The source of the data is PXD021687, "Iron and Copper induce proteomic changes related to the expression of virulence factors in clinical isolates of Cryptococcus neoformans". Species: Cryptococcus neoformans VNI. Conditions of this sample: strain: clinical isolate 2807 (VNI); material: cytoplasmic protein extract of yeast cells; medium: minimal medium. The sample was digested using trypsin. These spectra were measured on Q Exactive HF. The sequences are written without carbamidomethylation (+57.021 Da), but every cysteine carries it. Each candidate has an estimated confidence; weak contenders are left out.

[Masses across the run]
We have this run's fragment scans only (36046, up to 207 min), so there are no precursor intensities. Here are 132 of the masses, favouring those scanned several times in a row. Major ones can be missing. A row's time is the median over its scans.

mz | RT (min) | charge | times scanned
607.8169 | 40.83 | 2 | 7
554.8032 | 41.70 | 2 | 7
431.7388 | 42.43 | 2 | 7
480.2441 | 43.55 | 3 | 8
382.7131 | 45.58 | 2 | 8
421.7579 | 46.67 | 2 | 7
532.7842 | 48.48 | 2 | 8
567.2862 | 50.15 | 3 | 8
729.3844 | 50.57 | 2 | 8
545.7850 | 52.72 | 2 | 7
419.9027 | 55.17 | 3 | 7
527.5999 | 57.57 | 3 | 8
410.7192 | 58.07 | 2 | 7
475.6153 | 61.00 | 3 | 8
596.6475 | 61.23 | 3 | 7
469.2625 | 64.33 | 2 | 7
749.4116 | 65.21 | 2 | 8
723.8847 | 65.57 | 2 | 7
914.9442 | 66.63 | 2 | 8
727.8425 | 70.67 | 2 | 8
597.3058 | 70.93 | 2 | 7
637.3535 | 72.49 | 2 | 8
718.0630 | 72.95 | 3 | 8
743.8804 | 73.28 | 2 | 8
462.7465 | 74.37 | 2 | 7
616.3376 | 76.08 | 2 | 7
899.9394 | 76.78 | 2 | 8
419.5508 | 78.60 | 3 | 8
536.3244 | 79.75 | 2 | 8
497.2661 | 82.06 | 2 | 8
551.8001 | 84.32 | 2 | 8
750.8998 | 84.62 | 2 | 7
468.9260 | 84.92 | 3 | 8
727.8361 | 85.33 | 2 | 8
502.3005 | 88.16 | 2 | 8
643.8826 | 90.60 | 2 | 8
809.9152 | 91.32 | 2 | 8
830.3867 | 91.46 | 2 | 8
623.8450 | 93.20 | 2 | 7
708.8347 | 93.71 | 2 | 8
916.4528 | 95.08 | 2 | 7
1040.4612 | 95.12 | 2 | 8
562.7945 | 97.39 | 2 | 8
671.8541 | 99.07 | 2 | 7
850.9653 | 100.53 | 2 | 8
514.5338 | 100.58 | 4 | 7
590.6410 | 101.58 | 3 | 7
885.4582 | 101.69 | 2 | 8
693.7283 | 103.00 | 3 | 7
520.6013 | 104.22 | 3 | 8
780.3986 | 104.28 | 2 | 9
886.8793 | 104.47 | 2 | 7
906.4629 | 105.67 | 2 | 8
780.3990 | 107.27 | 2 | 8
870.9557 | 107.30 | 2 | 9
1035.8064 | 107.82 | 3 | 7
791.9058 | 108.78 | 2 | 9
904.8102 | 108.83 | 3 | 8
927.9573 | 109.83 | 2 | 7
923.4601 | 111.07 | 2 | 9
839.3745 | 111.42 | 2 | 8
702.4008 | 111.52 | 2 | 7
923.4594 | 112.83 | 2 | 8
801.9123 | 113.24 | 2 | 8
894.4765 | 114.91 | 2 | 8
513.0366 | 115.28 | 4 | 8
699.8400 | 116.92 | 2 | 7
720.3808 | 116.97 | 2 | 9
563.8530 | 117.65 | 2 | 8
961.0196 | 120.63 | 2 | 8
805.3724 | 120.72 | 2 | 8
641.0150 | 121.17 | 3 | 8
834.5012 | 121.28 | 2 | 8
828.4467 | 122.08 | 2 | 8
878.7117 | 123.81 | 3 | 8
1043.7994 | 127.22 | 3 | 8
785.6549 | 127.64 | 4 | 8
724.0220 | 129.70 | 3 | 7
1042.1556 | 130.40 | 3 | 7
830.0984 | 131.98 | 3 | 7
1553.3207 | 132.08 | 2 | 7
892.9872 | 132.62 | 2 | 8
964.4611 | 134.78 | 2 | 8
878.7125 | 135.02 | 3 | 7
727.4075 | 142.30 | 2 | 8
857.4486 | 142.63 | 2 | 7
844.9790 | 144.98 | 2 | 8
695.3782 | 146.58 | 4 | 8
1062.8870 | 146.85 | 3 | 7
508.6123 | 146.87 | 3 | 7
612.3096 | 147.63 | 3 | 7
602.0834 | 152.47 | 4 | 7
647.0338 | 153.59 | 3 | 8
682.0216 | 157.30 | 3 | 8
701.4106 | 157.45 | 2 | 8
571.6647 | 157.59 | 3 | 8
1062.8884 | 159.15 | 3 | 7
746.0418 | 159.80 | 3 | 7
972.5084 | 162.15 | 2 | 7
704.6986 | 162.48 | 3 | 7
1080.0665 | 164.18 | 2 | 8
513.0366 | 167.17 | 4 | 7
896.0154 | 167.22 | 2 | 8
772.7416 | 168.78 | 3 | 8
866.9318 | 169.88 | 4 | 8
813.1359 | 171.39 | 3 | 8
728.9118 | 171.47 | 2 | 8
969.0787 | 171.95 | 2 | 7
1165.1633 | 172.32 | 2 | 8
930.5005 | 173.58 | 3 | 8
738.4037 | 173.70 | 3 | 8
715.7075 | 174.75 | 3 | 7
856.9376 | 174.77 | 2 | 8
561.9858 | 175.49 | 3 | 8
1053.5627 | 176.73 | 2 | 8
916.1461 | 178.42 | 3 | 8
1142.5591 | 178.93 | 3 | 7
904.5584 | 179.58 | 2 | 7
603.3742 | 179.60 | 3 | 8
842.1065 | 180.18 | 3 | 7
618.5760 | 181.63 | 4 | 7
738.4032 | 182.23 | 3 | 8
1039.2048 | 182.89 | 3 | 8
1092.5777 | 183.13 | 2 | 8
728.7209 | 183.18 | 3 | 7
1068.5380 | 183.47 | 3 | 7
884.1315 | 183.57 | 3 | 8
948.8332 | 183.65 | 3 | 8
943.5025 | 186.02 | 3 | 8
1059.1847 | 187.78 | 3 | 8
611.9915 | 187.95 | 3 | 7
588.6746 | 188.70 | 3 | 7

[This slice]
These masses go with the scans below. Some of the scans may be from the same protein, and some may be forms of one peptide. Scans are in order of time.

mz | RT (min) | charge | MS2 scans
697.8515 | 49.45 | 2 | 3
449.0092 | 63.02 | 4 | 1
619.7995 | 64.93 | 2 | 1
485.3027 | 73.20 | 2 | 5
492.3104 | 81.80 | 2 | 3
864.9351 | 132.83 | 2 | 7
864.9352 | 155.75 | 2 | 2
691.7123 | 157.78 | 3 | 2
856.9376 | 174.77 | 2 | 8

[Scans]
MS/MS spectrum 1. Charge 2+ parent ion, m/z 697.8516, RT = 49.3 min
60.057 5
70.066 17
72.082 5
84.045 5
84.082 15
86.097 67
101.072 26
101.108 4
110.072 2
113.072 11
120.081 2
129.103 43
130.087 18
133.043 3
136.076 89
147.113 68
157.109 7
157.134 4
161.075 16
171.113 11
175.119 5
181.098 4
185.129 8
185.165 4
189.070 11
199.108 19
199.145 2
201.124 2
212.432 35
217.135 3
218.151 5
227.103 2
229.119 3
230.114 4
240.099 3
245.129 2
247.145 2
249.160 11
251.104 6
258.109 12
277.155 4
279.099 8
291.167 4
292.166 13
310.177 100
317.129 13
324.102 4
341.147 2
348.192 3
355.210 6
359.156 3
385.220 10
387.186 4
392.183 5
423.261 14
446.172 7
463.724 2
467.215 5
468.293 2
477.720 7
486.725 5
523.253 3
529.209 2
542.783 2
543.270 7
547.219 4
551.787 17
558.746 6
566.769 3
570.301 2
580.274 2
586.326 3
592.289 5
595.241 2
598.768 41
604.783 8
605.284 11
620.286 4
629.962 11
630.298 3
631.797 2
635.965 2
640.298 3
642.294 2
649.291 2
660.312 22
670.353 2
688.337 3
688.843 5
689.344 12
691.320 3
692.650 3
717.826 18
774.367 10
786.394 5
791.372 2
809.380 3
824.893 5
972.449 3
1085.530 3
Candidate: RVESYSSYIYK - very high, 99%
Marked peaks:
- 72.082: imm V
- 84.045: imm E-H2O
- 84.082: imm K-NH3
- 86.097: imm L/I
- 101.108: imm K
- 129.103: y1-H2O
- 130.087: y1-NH3
- 136.076: imm Y
- 147.113: y1
- 201.124: internal VE-CO
- 229.119: internal VE
- 249.160: internal YI-CO
- 251.104: internal SY
- 277.155: internal YI
- 292.166: y2-H2O
- 310.177: y2
- 385.220: b3
- 423.261: y3
- 477.720: b8-H2O++
- 486.725: b8++
- 543.270: b9++
- 586.326: y4
- 688.843: precursor-H2O++
- 689.344: precursor-NH3++
- 791.372: b7-H2O
- 809.380: b7
- 972.449: b8
- 1085.530: b9
Looks chimeric with: LAYCVSCAIHAK, 2+, precursor 696.84. Ions: b2 185.129, y2 218.151, b3 348.192, y3 355.210, y4 468.293, y7 786.394

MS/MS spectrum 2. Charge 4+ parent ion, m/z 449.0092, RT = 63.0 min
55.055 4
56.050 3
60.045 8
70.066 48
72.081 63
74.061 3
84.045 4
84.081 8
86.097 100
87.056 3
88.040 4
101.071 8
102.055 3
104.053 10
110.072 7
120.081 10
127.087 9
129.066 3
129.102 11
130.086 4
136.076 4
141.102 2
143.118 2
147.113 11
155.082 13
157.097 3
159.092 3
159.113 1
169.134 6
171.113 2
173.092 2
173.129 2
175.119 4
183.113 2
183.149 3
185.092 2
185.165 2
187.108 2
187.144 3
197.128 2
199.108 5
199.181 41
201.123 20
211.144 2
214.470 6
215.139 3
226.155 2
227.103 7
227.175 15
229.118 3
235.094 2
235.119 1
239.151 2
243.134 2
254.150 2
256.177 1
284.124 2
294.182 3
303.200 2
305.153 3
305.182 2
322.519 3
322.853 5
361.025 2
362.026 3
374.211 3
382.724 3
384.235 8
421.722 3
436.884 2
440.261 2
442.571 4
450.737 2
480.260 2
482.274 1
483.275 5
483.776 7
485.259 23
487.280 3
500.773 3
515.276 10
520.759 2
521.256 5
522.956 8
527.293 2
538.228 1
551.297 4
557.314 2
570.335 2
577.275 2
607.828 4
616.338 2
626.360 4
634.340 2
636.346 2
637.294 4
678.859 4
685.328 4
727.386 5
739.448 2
Candidate: LILPGELSKHAISEGTK - very high, 99%
Marked peaks:
- 60.045: imm S
- 70.066: imm P
- 74.061: y1++
- 84.045: imm E-H2O
- 84.081: imm K-NH3
- 86.097: imm L/I
- 102.055: imm E
- 110.072: imm H
- 127.087: internal PG-CO
- 129.102: y1-H2O
- 130.086: y1-NH3
- 147.113: y1
- 155.082: internal PG
- 173.129: internal LS-CO
- 183.113: internal LS-H2O
- 183.149: internal LP-CO
- 199.181: a2
- 201.123: internal LS
- 211.144: internal LP
- 215.139: internal EL-CO
- 227.175: b2
- 243.134: internal EL
- 284.124: internal PGE
- 305.182: y3
- 421.722: y8++
- 485.259: y14+++
- 521.256: y5
- 522.956: y15+++
- 634.340: y6
- 678.859: y13++
- 727.386: y14++
Looks chimeric with: DIDHGVVSPELSVHGVK, 4+, precursor 447.74. Ions: b2 229.118, y3 303.200, y4 440.261, b5 538.228, y6 626.360, b6 637.294, y7 739.448

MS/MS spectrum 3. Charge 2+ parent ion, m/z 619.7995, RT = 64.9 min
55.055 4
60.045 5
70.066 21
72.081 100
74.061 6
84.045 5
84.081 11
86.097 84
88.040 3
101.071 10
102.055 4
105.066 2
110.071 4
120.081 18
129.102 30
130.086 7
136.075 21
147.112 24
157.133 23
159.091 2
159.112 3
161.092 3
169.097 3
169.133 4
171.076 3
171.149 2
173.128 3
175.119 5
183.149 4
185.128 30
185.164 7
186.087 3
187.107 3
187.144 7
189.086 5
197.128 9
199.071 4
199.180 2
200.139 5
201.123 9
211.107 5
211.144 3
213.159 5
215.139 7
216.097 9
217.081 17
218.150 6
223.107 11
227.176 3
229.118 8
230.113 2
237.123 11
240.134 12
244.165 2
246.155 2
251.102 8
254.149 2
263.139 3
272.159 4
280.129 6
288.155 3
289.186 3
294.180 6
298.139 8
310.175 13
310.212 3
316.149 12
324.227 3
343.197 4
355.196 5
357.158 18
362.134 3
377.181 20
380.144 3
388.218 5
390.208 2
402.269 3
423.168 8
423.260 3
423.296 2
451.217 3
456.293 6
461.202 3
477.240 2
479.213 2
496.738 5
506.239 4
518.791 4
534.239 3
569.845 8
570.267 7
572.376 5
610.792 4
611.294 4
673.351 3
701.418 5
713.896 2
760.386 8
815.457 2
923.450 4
Relative to scan 1, this peptide measures about 156.10 Da lighter. Shared peaks include that scan's y1, y2 and y3. Moved by the same mass: scan 1's b3 to 229.118 (b2 here).
Candidate: VESYSSYIYK - very high, 99%
Marked peaks:
- 60.045: imm S
- 72.081: imm V
- 84.045: imm E-H2O
- 84.081: imm K-NH3
- 86.097: imm L/I
- 102.055: imm E
- 129.102: y1-H2O
- 130.086: y1-NH3
- 136.075: imm Y
- 147.112: y1
- 189.086: internal ES-CO
- 199.071: internal ES-H2O
- 201.123: a2
- 211.107: b2-H2O
- 217.081: internal ES
- 223.107: internal SY-CO
- 229.118: b2
- 251.102: internal SY
- 288.155: a3
- 298.139: b3-H2O
- 310.175: y2
- 316.149: b3
- 362.134: internal ESY-H2O
- 380.144: internal ESY
- 423.260: y3
- 451.217: a4
- 461.202: b4-H2O
- 479.213: b4
- 496.738: y8-H2O++
- 570.267: y9++
- 610.792: precursor-H2O++
- 611.294: precursor-H2O++ M+1
- 673.351: y5
- 760.386: y6
- 923.450: y7
Looks chimeric with: IASTYEGILAAK, 2+, precursor 618.85. Ions: b2 185.128, y2 218.150, b3 272.159, y3 289.186, y4 402.269, y6 572.376, y7 701.418

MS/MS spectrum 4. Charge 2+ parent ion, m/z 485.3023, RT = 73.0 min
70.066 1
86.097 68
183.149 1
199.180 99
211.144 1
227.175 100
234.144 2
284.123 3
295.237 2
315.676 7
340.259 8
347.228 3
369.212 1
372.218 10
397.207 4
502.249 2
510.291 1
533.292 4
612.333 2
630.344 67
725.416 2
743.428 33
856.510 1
Candidate: LILPGELSK - very high, 99%
Marked peaks:
- 70.066: imm P
- 86.097: imm L/I
- 183.149: internal LP-CO
- 199.180: a2
- 211.144: internal LP
- 227.175: b2
- 234.144: y2
- 284.123: internal PGE
- 315.676: y6++
- 340.259: b3
- 347.228: y3
- 372.218: y7++
- 397.207: internal LPGE
- 533.292: y5
- 612.333: y6-H2O
- 630.344: y6
- 725.416: y7-H2O
- 743.428: y7
- 856.510: y8

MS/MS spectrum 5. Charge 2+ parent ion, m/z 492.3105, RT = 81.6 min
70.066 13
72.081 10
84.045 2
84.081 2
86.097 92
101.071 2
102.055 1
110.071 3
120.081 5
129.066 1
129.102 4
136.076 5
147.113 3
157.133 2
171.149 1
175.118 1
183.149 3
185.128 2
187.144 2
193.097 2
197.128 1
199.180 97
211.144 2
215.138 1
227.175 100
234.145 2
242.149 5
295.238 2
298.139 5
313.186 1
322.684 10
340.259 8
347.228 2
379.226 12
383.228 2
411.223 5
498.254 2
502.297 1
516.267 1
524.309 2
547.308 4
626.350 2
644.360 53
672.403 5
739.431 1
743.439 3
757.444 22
Against scan 4, the neutral mass is about 14.02 Da heavier. The peaks in common include scan 4's b2, b3, y2 and y3. Moved by the same mass, divided by the ion's charge: that scan's y5 to 547.308, y6 to 644.360, y6++ to 322.684, y7 to 757.444, y7++ to 379.226.
Candidate: LILPGE[Methyl]LSK - high, 90%
Marked peaks:
- 70.066: imm P
- 84.081: imm K-NH3
- 86.097: imm L/I
- 129.102: y1-H2O
- 147.113: y1
- 183.149: internal LP-CO
- 199.180: a2
- 211.144: internal LP
- 227.175: b2
- 234.145: y2
- 298.139: internal PGE[Methyl]
- 322.684: y6++
- 340.259: b3
- 347.228: y3
- 379.226: y7++
- 411.223: internal LPGE[Methyl]
- 498.254: internal PGE[Methyl]LS
- 547.308: y5
- 626.350: y6-H2O
- 644.360: y6
- 739.431: y7-H2O
- 757.444: y7

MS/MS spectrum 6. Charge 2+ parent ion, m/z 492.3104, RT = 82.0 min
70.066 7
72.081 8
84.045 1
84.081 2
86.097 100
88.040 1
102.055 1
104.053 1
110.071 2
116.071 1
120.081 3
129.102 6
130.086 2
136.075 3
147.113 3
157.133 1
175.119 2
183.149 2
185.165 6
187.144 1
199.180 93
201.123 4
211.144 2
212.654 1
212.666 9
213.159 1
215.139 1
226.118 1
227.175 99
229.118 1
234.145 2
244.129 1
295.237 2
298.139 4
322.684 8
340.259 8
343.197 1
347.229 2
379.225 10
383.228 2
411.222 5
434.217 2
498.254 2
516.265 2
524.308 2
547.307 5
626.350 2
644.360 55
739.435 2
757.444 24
Same precursor as scan 5 and at about the same time. The peaks in common include that scan's y1, y2, y3, y5, y6, y6++, y7 and y7++.
Candidate: LILPGE[Methyl]LSK - high, 85%
Marked peaks:
- 70.066: imm P
- 84.081: imm K-NH3
- 86.097: imm L/I
- 129.102: y1-H2O
- 130.086: y1-NH3
- 147.113: y1
- 183.149: internal LP-CO
- 199.180: a2
- 201.123: internal LS
- 211.144: internal LP
- 227.175: b2
- 234.145: y2
- 298.139: internal PGE[Methyl]
- 322.684: y6++
- 340.259: b3
- 347.229: y3
- 379.225: y7++
- 411.222: internal LPGE[Methyl]
- 498.254: internal PGE[Methyl]LS
- 547.307: y5
- 626.350: y6-H2O
- 644.360: y6
- 739.435: y7-H2O
- 757.444: y7

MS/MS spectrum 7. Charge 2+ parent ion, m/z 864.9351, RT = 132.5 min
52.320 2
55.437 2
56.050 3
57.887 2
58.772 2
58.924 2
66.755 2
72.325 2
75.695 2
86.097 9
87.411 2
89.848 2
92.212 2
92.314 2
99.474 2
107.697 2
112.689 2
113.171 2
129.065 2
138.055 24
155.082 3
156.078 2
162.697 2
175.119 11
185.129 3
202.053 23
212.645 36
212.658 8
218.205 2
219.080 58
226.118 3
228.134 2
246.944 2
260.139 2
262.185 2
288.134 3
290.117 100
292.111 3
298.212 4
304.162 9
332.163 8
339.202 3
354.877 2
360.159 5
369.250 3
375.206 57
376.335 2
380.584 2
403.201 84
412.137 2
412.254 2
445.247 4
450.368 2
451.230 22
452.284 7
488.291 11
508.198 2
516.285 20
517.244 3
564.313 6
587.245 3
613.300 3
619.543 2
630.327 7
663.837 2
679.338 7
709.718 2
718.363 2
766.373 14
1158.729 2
Candidate: AM[Oxidation]AILNSFVSDIFER - very high, 99%
Marked peaks:
- 86.097: imm L/I
- 155.082: b2-CH4SO
- 175.119: y1
- 185.129: internal AI
- 219.080: b2
- 226.118: b3-CH4SO
- 228.134: internal LN
- 290.117: b3
- 298.212: internal AIL
- 304.162: y2
- 332.163: internal M[Oxidation]AI
- 339.202: b4-CH4SO
- 375.206: a4
- 403.201: b4
- 412.254: internal AILN
- 445.247: internal M[Oxidation]AIL
- 451.230: y3
- 452.284: b5-CH4SO
- 488.291: a5
- 516.285: b5
- 564.313: y4
- 613.300: b6-NH3
- 630.327: b6
- 663.837: y11++
- 679.338: y5
- 766.373: y6

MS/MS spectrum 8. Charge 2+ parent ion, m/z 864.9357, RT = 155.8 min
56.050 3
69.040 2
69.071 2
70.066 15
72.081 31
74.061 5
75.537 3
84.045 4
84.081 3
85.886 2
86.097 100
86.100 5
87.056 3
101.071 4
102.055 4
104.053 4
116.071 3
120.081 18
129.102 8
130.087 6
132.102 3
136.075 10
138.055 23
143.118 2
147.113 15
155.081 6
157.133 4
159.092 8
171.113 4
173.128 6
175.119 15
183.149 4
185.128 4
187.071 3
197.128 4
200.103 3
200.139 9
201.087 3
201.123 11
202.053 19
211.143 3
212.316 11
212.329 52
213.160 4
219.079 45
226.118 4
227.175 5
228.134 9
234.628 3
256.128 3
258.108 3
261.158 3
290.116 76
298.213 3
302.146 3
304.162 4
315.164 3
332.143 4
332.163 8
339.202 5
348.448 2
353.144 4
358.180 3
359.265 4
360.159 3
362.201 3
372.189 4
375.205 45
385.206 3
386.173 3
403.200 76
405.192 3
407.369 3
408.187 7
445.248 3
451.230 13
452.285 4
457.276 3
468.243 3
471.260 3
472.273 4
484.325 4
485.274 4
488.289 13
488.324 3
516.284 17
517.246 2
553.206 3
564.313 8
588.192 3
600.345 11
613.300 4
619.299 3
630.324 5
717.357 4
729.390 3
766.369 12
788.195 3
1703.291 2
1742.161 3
The same precursor as scan 7, but 23 min later. Recurring here: scan 7's b4, b5, b6, y1, y2, y3, y4 and y6.
Candidate: AM[Oxidation]AILNSFVSDIFER - very high, 99%
Marked peaks:
- 72.081: imm V
- 84.045: imm E-H2O
- 86.097: imm L/I
- 87.056: imm N
- 102.055: imm E
- 104.053: imm M
- 120.081: imm F
- 155.081: b2-CH4SO
- 157.133: internal AI-CO
- 175.119: y1
- 185.128: internal AI
- 200.139: internal LN-CO
- 219.079: b2
- 226.118: b3-CH4SO
- 227.175: internal IL
- 228.134: internal LN
- 261.158: internal IF
- 290.116: b3
- 298.213: internal AIL
- 304.162: y2
- 315.164: internal LNS
- 332.163: internal M[Oxidation]AI
- 339.202: b4-CH4SO
- 375.205: a4
- 403.200: b4
- 445.248: internal M[Oxidation]AIL
- 451.230: y3
- 452.285: b5-CH4SO
- 488.289: a5
- 516.284: b5
- 564.313: y4
- 613.300: b6-NH3
- 630.324: b6
- 717.357: b7
- 766.369: y6

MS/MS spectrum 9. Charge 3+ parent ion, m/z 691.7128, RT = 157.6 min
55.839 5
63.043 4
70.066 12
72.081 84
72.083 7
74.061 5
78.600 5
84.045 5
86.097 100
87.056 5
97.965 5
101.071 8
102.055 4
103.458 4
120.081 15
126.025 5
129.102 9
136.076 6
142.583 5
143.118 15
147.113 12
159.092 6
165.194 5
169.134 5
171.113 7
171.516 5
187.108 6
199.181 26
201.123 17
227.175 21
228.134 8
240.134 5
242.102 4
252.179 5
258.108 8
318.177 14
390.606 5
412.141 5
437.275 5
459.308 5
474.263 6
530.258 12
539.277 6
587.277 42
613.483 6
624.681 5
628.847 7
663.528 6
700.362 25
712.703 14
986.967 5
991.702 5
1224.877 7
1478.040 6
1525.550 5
Candidate: none found

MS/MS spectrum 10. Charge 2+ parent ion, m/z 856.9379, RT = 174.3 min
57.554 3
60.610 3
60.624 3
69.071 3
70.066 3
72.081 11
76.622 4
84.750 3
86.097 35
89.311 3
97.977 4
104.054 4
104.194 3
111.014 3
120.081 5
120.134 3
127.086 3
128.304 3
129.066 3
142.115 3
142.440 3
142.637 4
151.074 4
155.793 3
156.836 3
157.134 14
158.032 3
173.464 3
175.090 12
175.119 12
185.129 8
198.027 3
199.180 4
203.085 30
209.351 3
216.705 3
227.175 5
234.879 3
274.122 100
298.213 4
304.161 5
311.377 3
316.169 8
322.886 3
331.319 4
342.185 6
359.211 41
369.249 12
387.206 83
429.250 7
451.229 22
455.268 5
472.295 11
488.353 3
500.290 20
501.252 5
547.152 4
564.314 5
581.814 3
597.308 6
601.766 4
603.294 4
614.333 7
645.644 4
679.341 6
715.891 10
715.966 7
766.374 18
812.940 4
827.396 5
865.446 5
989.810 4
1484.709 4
Relative to scan 7, this peptide measures about 15.99 Da lighter. The peaks in common include scan 7's y1, y2, y3, y4, y5 and y6. Moved by the same mass: scan 7's b2 to 203.085, b3 to 274.122, b4 to 387.206, b5 to 500.290, b6 to 614.333.
Candidate: AMAILNSFVSDIFER - very high, 99%
Marked peaks:
- 72.081: imm V
- 86.097: imm L/I
- 104.054: imm M
- 120.081: imm F
- 157.134: internal AI-CO
- 175.090: a2
- 175.119: y1
- 185.129: internal AI
- 199.180: internal IL-CO
- 203.085: b2
- 227.175: internal IL
- 274.122: b3
- 298.213: internal AIL
- 304.161: y2
- 316.169: internal MAI
- 359.211: a4
- 387.206: b4
- 429.250: internal MAIL
- 451.229: y3
- 472.295: a5
- 500.290: b5
- 564.314: y4
- 597.308: b6-NH3
- 614.333: b6
- 679.341: y5
- 766.374: y6
- 865.446: y7

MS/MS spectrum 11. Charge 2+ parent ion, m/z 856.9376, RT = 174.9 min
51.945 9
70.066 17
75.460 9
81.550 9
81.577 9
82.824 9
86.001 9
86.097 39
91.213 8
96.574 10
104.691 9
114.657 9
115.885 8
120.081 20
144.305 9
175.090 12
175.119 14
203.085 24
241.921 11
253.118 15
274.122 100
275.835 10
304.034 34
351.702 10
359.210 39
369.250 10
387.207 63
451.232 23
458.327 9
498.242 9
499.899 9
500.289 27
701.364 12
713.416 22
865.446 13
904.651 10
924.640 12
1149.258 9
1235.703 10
Same precursor as scan 10. Recurring here: scan 10's b2, b3, b4, b5, y1, y3 and y7.
Candidate: AMAILNSFVSDIFER - very high, 99%
Marked peaks:
- 86.097: imm L/I
- 120.081: imm F
- 175.090: a2
- 175.119: y1
- 203.085: b2
- 274.122: b3
- 359.210: a4
- 387.207: b4
- 451.232: y3
- 498.242: y8-NH3++
- 500.289: b5
- 701.364: b7
- 865.446: y7

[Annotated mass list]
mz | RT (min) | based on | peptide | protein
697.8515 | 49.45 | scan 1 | RVESYSSYIYK | Histone H2B (J9VKB8)
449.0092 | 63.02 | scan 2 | LILPGELSKHAISEGTK | Histone H2B (J9VKB8)
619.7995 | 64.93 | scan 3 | VESYSSYIYK | Histone H2B (J9VKB8)
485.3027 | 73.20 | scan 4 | LILPGELSK | Histone H2B (J9VKB8)
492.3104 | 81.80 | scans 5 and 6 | LILPGE[Methyl]LSK | Histone H2B (J9VKB8)
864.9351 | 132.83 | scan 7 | AM[Oxidation]AILNSFVSDIFER | Histone H2B (J9VKB8)
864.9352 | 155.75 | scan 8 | AM[Oxidation]AILNSFVSDIFER | Histone H2B (J9VKB8)
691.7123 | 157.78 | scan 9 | unknown | -
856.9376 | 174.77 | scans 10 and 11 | AMAILNSFVSDIFER | Histone H2B (J9VKB8)

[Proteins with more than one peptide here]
- Scans 1, 2, 3, 4, 5, 6, 7, 8, 10 and 11: 5 peptides of Histone H2B (CNAG_06746, J9VKB8). These scans cover residues 47-57, 72-86 and 114-130 of its 139 residues.